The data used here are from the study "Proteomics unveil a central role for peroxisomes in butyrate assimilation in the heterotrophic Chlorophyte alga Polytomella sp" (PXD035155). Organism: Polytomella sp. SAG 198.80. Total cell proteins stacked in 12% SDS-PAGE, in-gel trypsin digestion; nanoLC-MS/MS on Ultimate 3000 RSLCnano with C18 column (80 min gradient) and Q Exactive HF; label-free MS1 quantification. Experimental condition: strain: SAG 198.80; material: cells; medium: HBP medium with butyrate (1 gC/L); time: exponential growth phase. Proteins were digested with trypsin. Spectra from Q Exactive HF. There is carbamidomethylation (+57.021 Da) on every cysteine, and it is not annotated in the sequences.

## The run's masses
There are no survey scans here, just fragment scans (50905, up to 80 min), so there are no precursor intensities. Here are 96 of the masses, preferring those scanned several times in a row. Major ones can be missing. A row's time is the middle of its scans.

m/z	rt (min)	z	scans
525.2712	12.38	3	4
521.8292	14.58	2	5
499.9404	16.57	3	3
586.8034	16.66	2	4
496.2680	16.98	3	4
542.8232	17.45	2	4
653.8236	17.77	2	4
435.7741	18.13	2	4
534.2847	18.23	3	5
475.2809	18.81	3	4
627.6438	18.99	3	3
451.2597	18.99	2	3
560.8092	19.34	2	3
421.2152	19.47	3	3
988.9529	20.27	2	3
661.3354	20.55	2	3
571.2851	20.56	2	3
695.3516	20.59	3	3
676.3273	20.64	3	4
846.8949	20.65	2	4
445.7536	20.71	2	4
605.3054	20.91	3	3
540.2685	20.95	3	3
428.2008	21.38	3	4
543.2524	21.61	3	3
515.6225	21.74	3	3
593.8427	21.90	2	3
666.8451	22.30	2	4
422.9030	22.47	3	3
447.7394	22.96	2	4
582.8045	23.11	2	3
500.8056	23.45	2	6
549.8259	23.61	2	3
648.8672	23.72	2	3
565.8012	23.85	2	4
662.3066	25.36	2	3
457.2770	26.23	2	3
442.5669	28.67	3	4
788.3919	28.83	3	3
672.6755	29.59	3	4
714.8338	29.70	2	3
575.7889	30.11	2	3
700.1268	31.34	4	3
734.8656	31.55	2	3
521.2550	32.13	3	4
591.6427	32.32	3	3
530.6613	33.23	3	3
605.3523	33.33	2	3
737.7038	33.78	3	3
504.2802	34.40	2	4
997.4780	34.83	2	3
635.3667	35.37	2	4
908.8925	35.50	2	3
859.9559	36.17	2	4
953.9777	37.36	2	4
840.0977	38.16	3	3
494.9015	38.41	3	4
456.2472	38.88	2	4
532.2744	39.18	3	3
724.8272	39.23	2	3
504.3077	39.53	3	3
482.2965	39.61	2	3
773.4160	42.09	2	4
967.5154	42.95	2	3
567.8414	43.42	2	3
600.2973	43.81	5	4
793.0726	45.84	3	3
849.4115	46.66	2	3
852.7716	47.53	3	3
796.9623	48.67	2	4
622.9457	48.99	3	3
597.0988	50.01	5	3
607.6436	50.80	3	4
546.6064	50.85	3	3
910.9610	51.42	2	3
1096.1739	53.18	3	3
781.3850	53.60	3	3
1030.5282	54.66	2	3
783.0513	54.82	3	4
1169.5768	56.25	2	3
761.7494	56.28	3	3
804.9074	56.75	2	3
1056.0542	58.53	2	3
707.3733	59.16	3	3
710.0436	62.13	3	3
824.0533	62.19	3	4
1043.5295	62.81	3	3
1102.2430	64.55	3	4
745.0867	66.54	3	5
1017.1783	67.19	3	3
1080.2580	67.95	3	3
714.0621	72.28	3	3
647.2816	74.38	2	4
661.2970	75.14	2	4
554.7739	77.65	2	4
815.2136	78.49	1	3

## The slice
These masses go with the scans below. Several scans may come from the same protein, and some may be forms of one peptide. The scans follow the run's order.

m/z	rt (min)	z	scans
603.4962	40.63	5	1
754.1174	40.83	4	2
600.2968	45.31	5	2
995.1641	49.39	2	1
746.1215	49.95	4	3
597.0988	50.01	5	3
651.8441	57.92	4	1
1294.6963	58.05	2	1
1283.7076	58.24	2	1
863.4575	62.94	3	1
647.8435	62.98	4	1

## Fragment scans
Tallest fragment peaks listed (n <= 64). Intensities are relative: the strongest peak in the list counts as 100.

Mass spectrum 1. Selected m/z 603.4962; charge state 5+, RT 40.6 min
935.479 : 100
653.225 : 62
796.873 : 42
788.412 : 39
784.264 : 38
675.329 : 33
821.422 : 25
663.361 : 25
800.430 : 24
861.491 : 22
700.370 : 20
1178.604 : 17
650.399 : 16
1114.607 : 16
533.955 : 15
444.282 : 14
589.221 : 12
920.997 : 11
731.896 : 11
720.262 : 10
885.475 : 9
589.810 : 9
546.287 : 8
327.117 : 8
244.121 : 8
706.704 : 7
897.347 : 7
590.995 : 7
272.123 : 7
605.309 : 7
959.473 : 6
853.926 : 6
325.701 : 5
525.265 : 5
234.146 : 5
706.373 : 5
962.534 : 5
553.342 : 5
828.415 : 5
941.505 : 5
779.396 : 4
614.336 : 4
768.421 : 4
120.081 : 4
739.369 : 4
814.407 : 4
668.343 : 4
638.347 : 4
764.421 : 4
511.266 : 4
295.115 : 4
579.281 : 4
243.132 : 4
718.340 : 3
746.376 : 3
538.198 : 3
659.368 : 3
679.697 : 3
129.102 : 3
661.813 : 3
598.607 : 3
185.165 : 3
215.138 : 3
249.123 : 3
Fragment assignments: 120.081 = F immonium | 129.102 = y(1)-H2O | 234.146 = y(2) | 327.117 = b(5)++ | 444.282 = y(4) | 533.955 = y(14)+++ | 538.198 = b(4) | 589.810 = y(10)++ | 614.336 = y(17)+++ | 653.225 = b(5) | 663.361 = y(18)+++ | 706.373 = y(19)+++ | 706.704 = y(19)+++ 13C | 731.896 = y(13)++ | 784.264 = b(6) | 800.430 = y(14)++ | 885.475 = y(16)++ | 897.347 = b(7) | 920.997 = y(17)++ | 1114.607 = y(10)-CH4SO | 1178.604 = y(10)
Likeliest peptide: KDM[Dioxidation]MDMLEFAGLHGVKPM[Oxidation]IETFPLSK, 0.25; or KDMM[Dioxidation]DMLEFAGLHGVKPM[Oxidation]IETFPLSK, 0.15
Too few site-determining ions to place the modification firmly.
Source protein: Enoyl reductase (ER) domain-containing protein (PPAR00522_LOCUS15430, A0A7S0VAU5, Polytomella parva), if the peptide is right

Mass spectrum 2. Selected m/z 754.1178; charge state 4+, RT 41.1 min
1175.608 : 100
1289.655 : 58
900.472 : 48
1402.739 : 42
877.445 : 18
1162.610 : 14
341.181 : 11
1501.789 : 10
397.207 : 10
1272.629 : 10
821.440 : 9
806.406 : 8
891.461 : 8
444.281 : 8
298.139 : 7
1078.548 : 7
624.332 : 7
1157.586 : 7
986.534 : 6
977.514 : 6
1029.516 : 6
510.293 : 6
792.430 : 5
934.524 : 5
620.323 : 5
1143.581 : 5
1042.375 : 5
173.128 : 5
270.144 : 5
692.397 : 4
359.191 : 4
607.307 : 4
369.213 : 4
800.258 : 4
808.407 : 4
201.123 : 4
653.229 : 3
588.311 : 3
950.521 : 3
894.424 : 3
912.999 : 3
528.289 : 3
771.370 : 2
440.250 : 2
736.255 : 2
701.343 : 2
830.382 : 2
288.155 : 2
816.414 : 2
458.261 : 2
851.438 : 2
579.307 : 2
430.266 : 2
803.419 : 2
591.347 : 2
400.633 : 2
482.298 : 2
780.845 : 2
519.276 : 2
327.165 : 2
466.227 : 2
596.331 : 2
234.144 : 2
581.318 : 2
Fragment assignments: 234.144 = y(2) | 400.633 = b(6)++ | 444.281 = y(4) | 591.347 = y(5) | 653.229 = b(5) | 692.397 = y(6) | 792.430 = y(14)++ | 800.258 = b(6) | 803.419 = y(7)-H2O | 821.440 = y(7) | 912.999 = y(17)++ | 934.524 = y(8) | 986.534 = y(18)++ | 1042.375 = b(8) | 1162.610 = y(10)
Likeliest peptide: KDM[Dioxidation]MDM[Oxidation]LEFAGLHGVKPMIETFPLSK, 0.20; or KDMM[Dioxidation]DM[Oxidation]LEFAGLHGVKPMIETFPLSK, 0.15
Too few site-determining ions to place the modification firmly.
Source protein: Enoyl reductase (ER) domain-containing protein (PPAR00522_LOCUS15430, A0A7S0VAU5, Polytomella parva), if the peptide is right

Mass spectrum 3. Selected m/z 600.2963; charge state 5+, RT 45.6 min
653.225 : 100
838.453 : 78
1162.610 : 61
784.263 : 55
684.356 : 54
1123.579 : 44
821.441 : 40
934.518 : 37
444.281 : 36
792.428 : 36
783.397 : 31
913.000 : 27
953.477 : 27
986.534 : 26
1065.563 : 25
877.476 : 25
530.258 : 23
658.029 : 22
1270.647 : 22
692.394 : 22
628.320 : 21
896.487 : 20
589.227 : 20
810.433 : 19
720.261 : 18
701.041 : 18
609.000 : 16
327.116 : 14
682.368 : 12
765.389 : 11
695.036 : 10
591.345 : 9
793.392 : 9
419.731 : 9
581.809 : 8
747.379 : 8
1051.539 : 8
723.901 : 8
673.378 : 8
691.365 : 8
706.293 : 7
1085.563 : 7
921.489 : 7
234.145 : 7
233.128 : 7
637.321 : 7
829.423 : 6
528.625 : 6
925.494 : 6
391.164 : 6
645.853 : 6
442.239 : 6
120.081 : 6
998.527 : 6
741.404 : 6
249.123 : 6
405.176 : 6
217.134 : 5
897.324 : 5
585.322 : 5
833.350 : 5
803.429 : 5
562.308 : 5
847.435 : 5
Fragment assignments: 120.081 = F immonium | 234.145 = y(2) | 249.123 = internal TF | 327.116 = b(5)++ | 391.164 = b(3) | 405.176 = internal EFAG | 444.281 = y(4) | 528.625 = y(14)+++ | 581.809 = y(10)++ | 585.322 = y(16)+++ | 589.227 = b(5)-CH4SO | 591.345 = y(5) | 609.000 = y(17)+++ | 645.853 = y(11)++ | 653.225 = b(5) | 658.029 = y(18)+++ | 692.394 = y(6) | 701.041 = y(19)+++ | 720.261 = b(6)-CH4SO | 723.901 = y(13)++ | 784.263 = b(6) | 792.428 = y(14)++ | 803.429 = y(7)-H2O | 821.441 = y(7) | 833.350 = b(7)-CH4SO | 877.476 = y(16)++ | 913.000 = y(17)++ | 934.518 = y(8) | 986.534 = y(18)++ | 1065.563 = y(9) | 1162.610 = y(10)
Likeliest peptide: KDM[Oxidation]M[Oxidation]DMLEFAGLHGVKPMIETFPLSK, 0.98
Source protein: Enoyl reductase (ER) domain-containing protein (PPAR00522_LOCUS15430, A0A7S0VAU5, Polytomella parva)
Apparently also in the isolation window: DGPYPFGLDPIWHGTK (3+, m/z 600.63): 442.239 = y(4) | 628.320 = y(5) | 741.404 = y(6) | 838.453 = y(7) | 953.477 = y(8) | 1123.579 = y(10) | 1270.647 = y(11)

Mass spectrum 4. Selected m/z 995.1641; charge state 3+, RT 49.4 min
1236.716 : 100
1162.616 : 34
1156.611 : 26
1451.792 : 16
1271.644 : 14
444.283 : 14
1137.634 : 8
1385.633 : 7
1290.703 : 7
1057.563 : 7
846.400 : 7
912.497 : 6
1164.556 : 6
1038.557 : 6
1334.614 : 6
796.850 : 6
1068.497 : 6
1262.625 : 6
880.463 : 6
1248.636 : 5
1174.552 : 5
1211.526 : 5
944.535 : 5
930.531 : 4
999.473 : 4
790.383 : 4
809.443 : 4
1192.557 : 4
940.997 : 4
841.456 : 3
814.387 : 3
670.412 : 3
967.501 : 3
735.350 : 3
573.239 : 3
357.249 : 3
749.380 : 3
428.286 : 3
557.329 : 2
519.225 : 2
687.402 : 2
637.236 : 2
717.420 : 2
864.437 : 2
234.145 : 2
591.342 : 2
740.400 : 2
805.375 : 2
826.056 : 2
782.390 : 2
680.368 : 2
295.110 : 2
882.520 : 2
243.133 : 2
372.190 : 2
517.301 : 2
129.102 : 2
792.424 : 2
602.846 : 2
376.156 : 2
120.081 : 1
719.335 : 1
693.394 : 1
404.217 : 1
Fragment assignments: 120.081 = F immonium | 129.102 = y(1)-H2O | 234.145 = y(2) | 444.283 = y(4) | 591.342 = y(5) | 637.236 = b(5) | 792.424 = y(14)++ | 796.850 = b(14)++ | 846.400 = b(15)++ | 1162.616 = y(10) | 1290.703 = y(11) | 1334.614 = b(12)-CH4SO
Likeliest peptide: KDMM[Oxidation]DMLEFAGLHGVKPMIETFPLSK via the M+2 peak, 0.40; or KDM[Oxidation]MDMLEFAGLHGVKPMIETFPLSK via the M+2 peak, 0.40; or KDMMDM[Oxidation]LEFAGLHGVKPMIETFPLSK via the M+2 peak, 0.05
Too few site-determining ions to place the modification firmly.
Source protein: Enoyl reductase (ER) domain-containing protein (PPAR00522_LOCUS15430, A0A7S0VAU5, Polytomella parva)

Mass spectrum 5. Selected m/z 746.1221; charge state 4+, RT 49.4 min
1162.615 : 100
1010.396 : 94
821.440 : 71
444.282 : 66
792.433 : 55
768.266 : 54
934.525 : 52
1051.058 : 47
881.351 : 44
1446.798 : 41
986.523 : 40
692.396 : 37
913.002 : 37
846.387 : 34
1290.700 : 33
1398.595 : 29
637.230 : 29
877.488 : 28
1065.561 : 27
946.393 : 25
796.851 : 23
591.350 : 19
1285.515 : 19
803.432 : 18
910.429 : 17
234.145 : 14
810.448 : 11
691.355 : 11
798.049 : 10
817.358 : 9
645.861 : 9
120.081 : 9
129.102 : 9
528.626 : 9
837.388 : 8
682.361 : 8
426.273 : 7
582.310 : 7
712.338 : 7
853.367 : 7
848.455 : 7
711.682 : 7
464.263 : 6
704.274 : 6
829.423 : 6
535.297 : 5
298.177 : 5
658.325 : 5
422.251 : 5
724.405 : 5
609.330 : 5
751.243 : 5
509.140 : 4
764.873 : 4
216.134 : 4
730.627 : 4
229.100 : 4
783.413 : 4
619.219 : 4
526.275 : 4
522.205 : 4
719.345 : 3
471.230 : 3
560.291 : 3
Against scan 3, the neutral mass is about 15.99 Da lighter. The peaks in common include scan 3's y(9), y(10), y(11)++, y(14)++, y(14)+++, y(16)++, y(17)++ and y(18)++. Moved by the same mass: scan 3's b(5) to 637.230, b(6) to 768.266.
Fragment assignments: 120.081 = F immonium | 129.102 = y(1)-H2O | 216.134 = a(2) | 229.100 = internal PM | 234.145 = y(2) | 298.177 = internal PLS | 422.251 = internal HGVK | 426.273 = y(4)-H2O | 444.282 = y(4) | 522.205 = b(4) | 528.626 = y(14)+++ | 591.350 = y(5) | 619.219 = b(5)-H2O | 637.230 = b(5) | 645.861 = y(11)++ | 692.396 = y(6) | 704.274 = b(6)-CH4SO | 719.345 = internal PMIETF | 751.243 = b(6)-NH3 | 768.266 = b(6) | 792.433 = y(14)++ | 796.851 = b(14)++ | 803.432 = y(7)-H2O | 817.358 = b(7)-CH4SO | 821.440 = y(7) | 837.388 = b(15)-H2O++ | 846.387 = b(15)++ | 877.488 = y(16)++ | 881.351 = b(7) | 910.429 = b(16)++ | 913.002 = y(17)++ | 934.525 = y(8) | 946.393 = b(8)-CH4SO | 986.523 = y(18)++ | 1010.396 = b(8) | 1051.058 = y(19)++ | 1065.561 = y(9) | 1162.615 = y(10) | 1285.515 = b(11) | 1290.700 = y(11) | 1398.595 = b(12) | 1446.798 = y(13)
Likeliest peptide: KDM[Oxidation]MDMLEFAGLHGVKPMIETFPLSK, 0.55; or KDMM[Oxidation]DMLEFAGLHGVKPMIETFPLSK, 0.40
Too few site-determining ions to place the modification firmly.
Source protein: Enoyl reductase (ER) domain-containing protein (PPAR00522_LOCUS15430, A0A7S0VAU5, Polytomella parva)

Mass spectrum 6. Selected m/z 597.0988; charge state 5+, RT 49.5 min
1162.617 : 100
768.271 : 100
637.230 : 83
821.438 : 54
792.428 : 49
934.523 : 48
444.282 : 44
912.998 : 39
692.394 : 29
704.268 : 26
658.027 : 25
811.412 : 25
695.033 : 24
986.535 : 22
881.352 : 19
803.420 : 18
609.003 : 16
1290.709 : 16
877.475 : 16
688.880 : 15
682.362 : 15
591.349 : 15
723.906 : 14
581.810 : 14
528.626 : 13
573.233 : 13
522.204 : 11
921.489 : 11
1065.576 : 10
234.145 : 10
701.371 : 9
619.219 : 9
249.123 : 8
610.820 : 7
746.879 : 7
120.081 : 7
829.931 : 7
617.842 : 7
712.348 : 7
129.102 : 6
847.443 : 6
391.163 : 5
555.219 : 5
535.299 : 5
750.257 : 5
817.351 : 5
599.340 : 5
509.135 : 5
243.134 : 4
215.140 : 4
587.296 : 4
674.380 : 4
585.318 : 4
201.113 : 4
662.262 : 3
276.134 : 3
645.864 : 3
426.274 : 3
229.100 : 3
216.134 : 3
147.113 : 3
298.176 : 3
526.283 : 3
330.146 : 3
Against scan 3, the neutral mass is about 15.99 Da lighter. The peaks in common include that scan's y(14)++, y(14)+++, y(16)++, y(16)+++, y(17)++, y(17)+++, y(18)++ and y(18)+++. Shifted by that mass: that scan's b(5) to 637.230, b(6) to 768.271.
Fragment assignments: 120.081 = F immonium | 129.102 = y(1)-H2O | 147.113 = y(1) | 215.140 = internal LE-CO | 216.134 = a(2) | 229.100 = internal PM | 234.145 = y(2) | 243.134 = internal LE | 249.123 = internal TF | 276.134 = internal FAG | 298.176 = internal PLS | 391.163 = b(3) | 426.274 = y(4)-H2O | 444.282 = y(4) | 509.135 = internal DM[Oxidation]MD | 522.204 = b(4) | 528.626 = y(14)+++ | 573.233 = b(5)-CH4SO | 581.810 = y(10)++ | 585.318 = y(16)+++ | 591.349 = y(5) | 609.003 = y(17)+++ | 619.219 = b(5)-H2O | 637.230 = b(5) | 645.864 = y(11)++ | 658.027 = y(18)+++ | 674.380 = y(6)-H2O | 692.394 = y(6) | 704.268 = b(6)-CH4SO | 723.906 = y(13)++ | 750.257 = b(6)-H2O | 768.271 = b(6) | 792.428 = y(14)++ | 803.420 = y(7)-H2O | 817.351 = b(7)-CH4SO | 821.438 = y(7) | 877.475 = y(16)++ | 881.352 = b(7) | 912.998 = y(17)++ | 934.523 = y(8) | 986.535 = y(18)++ | 1065.576 = y(9) | 1162.617 = y(10) | 1290.709 = y(11)
Likeliest peptide: KDM[Oxidation]MDMLEFAGLHGVKPMIETFPLSK, 0.95
Source protein: Enoyl reductase (ER) domain-containing protein (PPAR00522_LOCUS15430, A0A7S0VAU5, Polytomella parva)

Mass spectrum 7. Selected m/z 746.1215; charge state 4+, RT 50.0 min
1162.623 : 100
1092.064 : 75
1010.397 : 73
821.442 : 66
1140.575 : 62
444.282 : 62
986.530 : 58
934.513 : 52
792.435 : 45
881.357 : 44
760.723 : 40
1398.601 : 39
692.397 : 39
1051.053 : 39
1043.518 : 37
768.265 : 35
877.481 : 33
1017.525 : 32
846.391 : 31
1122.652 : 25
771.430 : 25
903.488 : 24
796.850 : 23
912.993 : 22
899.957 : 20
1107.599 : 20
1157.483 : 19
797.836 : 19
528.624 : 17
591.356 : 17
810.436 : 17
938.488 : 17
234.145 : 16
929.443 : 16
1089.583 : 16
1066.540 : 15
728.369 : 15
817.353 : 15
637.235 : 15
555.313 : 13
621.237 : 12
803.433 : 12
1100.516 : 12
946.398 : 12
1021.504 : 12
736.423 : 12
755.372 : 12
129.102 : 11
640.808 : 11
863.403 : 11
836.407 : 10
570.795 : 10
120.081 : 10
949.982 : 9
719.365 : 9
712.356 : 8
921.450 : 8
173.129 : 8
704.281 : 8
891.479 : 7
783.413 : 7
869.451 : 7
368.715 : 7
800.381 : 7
Fragment assignments: 120.081 = F immonium | 129.102 = y(1)-H2O | 234.145 = y(2) | 444.282 = y(4) | 528.624 = y(14)+++ | 591.356 = y(5) | 637.235 = b(5) | 692.397 = y(6) | 768.265 = b(6) | 792.435 = y(14)++ | 796.850 = b(14)++ | 803.433 = y(7)-H2O | 817.353 = b(7)-CH4SO | 821.442 = y(7) | 846.391 = b(15)++ | 877.481 = y(16)++ | 881.357 = b(7) | 912.993 = y(17)++ | 934.513 = y(8) | 946.398 = b(8)-CH4SO | 986.530 = y(18)++ | 1010.397 = b(8) | 1051.053 = y(19)++ | 1107.599 = y(20)++ | 1157.483 = b(9) | 1162.623 = y(10) | 1398.601 = b(12)
Likeliest peptide: KDM[Oxidation]MDMLEFAGLHGVKPMIETFPLSK, 0.35; or KDMM[Oxidation]DMLEFAGLHGVKPMIETFPLSK, 0.30; or KDMMDM[Oxidation]LEFAGLHGVKPMIETFPLSK, 0.30
Too few site-determining ions to place the modification firmly.
Source protein: Enoyl reductase (ER) domain-containing protein (PPAR00522_LOCUS15430, A0A7S0VAU5, Polytomella parva)

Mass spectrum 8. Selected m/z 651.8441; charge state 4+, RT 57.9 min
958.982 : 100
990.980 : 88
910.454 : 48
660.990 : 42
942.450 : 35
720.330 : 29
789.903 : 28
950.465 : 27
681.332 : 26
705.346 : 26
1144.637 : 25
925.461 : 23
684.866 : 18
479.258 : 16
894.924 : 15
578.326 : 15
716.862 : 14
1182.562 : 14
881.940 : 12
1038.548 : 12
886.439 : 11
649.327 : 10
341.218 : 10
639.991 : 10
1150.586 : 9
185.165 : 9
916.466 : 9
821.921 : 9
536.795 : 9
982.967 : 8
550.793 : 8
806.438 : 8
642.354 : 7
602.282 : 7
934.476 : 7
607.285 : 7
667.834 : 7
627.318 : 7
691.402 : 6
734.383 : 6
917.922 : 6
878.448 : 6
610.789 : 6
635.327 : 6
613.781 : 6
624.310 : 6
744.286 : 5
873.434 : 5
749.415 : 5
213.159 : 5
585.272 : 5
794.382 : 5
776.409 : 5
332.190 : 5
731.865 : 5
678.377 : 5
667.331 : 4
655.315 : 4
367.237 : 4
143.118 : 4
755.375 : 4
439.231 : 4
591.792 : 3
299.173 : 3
Fragment assignments: 185.165 = a(2) | 213.159 = b(2) | 299.173 = internal QIG | 332.190 = y(3) | 341.218 = b(3) | 479.258 = y(4) | 578.326 = y(5) | 591.792 = y(10)++ | 691.402 = y(6) | 910.454 = y(18)-CH4SO++ | 942.450 = y(18)++ | 958.982 = y(19)-CH4SO++ | 990.980 = y(19)++ | 1182.562 = y(10)
Likeliest peptide: LVQIGIPGGGAVM[Oxidation]NVPLQDLVFGQK with a calcium ion in place of two protons (+37.947 Da); the site is not settled, 0.35
Source protein: Enoyl reductase (ER) domain-containing protein (PPAR00522_LOCUS15430, A0A7S0VAU5, Polytomella parva), if the peptide is right

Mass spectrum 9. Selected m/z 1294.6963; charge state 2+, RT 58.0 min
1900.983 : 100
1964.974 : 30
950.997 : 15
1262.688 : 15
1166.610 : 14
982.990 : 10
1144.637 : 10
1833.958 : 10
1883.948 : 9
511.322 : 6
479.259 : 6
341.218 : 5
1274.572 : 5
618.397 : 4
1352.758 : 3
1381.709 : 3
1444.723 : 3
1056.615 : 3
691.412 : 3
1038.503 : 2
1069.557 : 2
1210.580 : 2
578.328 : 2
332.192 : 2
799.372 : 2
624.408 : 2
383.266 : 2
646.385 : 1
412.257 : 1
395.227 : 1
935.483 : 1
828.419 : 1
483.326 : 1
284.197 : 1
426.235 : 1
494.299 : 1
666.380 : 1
Fragment assignments: 284.197 = internal IGI | 332.192 = y(3) | 341.218 = b(3) | 412.257 = internal QIGI | 479.259 = y(4) | 483.326 = a(5) | 494.299 = b(5)-NH3 | 511.322 = b(5) | 578.328 = y(5) | 624.408 = b(6) | 691.412 = y(6) | 828.419 = y(7) | 950.997 = y(19)-CH4SO++ | 982.990 = y(19)++ | 1069.557 = y(9) | 1166.610 = y(10) | 1262.688 = p-CH4SO++ | 1900.983 = y(19)-CH4SO | 1964.974 = y(19)
Likeliest peptide: LVQIGIPGGGAVM[Oxidation]NVPLQDLVFGQK plus a sodium ion in place of a proton (+21.982 Da), site not determined, 0.30; or LVQIGIP[Oxidation]GGGAVMNVPLQDLVFGQK with a sodium ion in place of a proton (+21.982 Da); the site is not settled, 0.05
Too few site-determining ions to place the modification firmly.
Source protein: Enoyl reductase (ER) domain-containing protein (PPAR00522_LOCUS15430, A0A7S0VAU5, Polytomella parva), if the peptide is right

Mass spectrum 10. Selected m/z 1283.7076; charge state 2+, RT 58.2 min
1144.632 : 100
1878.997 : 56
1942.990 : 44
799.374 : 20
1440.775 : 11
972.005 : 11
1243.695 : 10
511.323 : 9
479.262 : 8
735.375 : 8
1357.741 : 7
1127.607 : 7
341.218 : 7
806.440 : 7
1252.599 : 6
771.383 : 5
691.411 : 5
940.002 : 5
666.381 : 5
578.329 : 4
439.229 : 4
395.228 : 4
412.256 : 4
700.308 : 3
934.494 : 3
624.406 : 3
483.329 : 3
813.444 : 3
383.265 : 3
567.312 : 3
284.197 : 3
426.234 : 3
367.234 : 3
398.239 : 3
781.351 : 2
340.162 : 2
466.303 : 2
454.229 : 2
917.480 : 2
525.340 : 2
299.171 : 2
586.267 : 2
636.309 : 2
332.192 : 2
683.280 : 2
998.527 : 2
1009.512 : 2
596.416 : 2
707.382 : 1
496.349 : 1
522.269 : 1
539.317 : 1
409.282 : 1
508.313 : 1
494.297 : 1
Fragment assignments: 284.197 = internal IGI | 299.171 = internal QIG | 332.192 = y(3) | 340.162 = internal PGGGA | 341.218 = b(3) | 398.239 = internal VQIG | 412.256 = internal QIGI | 439.229 = internal PGGGAV | 454.229 = internal PLQD | 479.262 = y(4) | 483.329 = a(5) | 494.297 = b(5)-NH3 | 511.323 = b(5) | 567.312 = internal PLQDL | 578.329 = y(5) | 596.416 = a(6) | 624.406 = b(6) | 666.381 = internal PLQDLV | 691.411 = y(6) | 806.440 = y(7) | 934.494 = y(8) | 940.002 = y(19)-CH4SO++ | 972.005 = y(19)++ | 1127.607 = y(10)-NH3 | 1144.632 = y(10) | 1243.695 = y(11) | 1357.741 = y(12) | 1440.775 = y(13)-CH4SO | 1878.997 = y(19)-CH4SO | 1942.990 = y(19)
Likeliest peptide: LVQIGIPGGGAVM[Oxidation]NVPLQDLVFGQK, 0.98
Source protein: Enoyl reductase (ER) domain-containing protein (PPAR00522_LOCUS15430, A0A7S0VAU5, Polytomella parva)

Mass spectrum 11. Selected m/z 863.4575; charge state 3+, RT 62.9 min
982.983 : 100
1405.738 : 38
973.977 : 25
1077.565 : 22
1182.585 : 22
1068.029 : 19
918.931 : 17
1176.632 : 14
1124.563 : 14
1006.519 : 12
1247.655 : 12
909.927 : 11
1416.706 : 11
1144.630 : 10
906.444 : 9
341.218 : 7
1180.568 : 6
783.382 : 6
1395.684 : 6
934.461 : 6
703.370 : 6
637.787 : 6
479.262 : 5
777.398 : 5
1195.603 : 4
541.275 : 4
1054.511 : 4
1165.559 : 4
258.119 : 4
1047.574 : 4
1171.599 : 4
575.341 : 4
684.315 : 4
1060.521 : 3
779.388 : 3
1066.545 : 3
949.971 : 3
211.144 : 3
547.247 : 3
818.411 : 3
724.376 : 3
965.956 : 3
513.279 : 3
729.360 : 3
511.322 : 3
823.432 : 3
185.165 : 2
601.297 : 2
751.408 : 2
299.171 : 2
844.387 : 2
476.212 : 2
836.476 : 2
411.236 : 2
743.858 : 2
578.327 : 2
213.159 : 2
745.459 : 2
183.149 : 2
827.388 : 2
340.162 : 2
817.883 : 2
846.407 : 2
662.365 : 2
Fragment assignments: 183.149 = internal IP-CO | 185.165 = a(2) | 211.144 = internal IP | 213.159 = b(2) | 299.171 = internal QIG | 340.162 = internal PGGGA | 341.218 = b(3) | 479.262 = y(4) | 511.322 = b(5) | 578.327 = y(5) | 844.387 = y(7) | 934.461 = y(18)++ | 973.977 = y(19)-H2O++ | 982.983 = y(19)++ | 1068.029 = y(21)++ | 1124.563 = y(22)++ | 1165.559 = y(10)-NH3 | 1176.632 = b(13)-NH3 | 1182.585 = y(10) | 1395.684 = y(12)
Likeliest peptide: LVQIGIPGGGAVMNVPLQDLVFGQK and a calcium ion in place of two protons (+37.947 Da), position not fixed by the fragments, 0.40
Source protein: Enoyl reductase (ER) domain-containing protein (PPAR00522_LOCUS15430, A0A7S0VAU5, Polytomella parva), if the peptide is right

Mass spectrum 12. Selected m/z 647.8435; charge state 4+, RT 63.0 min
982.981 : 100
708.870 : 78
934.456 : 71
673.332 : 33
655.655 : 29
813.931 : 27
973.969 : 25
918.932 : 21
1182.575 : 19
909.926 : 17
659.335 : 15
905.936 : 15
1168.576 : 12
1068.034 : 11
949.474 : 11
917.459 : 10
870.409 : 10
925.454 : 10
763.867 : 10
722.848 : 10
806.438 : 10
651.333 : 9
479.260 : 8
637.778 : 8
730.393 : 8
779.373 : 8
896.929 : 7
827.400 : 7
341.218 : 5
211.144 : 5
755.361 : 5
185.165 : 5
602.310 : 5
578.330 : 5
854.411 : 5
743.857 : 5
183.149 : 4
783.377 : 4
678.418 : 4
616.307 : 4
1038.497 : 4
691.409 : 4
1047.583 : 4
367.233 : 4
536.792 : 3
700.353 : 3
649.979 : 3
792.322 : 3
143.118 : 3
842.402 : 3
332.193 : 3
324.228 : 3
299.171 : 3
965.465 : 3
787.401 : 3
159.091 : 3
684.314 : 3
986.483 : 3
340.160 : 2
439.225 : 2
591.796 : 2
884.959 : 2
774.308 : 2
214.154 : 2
Fragment assignments: none
Likeliest peptide: unidentified

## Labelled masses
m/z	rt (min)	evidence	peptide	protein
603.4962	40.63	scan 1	KDM[Dioxidation]MDMLEFAGLHGVKPM[Oxidation]IETFPLSK (only a guess)	Enoyl reductase (ER) domain-containing protein (A0A7S0VAU5), if the peptide is right
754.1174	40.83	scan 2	KDM[Dioxidation]MDM[Oxidation]LEFAGLHGVKPMIETFPLSK (only a guess)	Enoyl reductase (ER) domain-containing protein (A0A7S0VAU5), if the peptide is right
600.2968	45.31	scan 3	KDM[Oxidation]M[Oxidation]DMLEFAGLHGVKPMIETFPLSK	Enoyl reductase (ER) domain-containing protein (A0A7S0VAU5)
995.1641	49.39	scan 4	KDMM[Oxidation]DMLEFAGLHGVKPMIETFPLSK via the M+2 peak (site uncertain)	Enoyl reductase (ER) domain-containing protein (A0A7S0VAU5)
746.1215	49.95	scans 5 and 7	KDM[Oxidation]MDMLEFAGLHGVKPMIETFPLSK (site uncertain)	Enoyl reductase (ER) domain-containing protein (A0A7S0VAU5)
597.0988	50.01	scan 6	KDM[Oxidation]MDMLEFAGLHGVKPMIETFPLSK	Enoyl reductase (ER) domain-containing protein (A0A7S0VAU5)
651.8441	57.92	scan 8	LVQIGIPGGGAVM[Oxidation]NVPLQDLVFGQK + a calcium ion in place of two protons (+37.947 Da) (site open) (only a guess)	Enoyl reductase (ER) domain-containing protein (A0A7S0VAU5), if the peptide is right
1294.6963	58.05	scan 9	LVQIGIPGGGAVM[Oxidation]NVPLQDLVFGQK with a sodium ion in place of a proton (+21.982 Da); the site is not settled (only a guess)	Enoyl reductase (ER) domain-containing protein (A0A7S0VAU5), if the peptide is right
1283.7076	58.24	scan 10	LVQIGIPGGGAVM[Oxidation]NVPLQDLVFGQK	Enoyl reductase (ER) domain-containing protein (A0A7S0VAU5)
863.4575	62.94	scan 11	LVQIGIPGGGAVMNVPLQDLVFGQK with a calcium ion in place of two protons (+37.947 Da) (unlocalised) (only a guess)	Enoyl reductase (ER) domain-containing protein (A0A7S0VAU5), if the peptide is right
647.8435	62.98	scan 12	unlabelled	-

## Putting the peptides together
- Scans 3, 4, 5, 6, 7 and 10: 2 peptides of Enoyl reductase (ER) domain-containing protein (PPAR00522_LOCUS15430, A0A7S0VAU5, Polytomella parva). These scans cover residues 339-363 and 374-399 of its 425 residues. Scans 1, 2, 8, 9 and 11 may belong here too.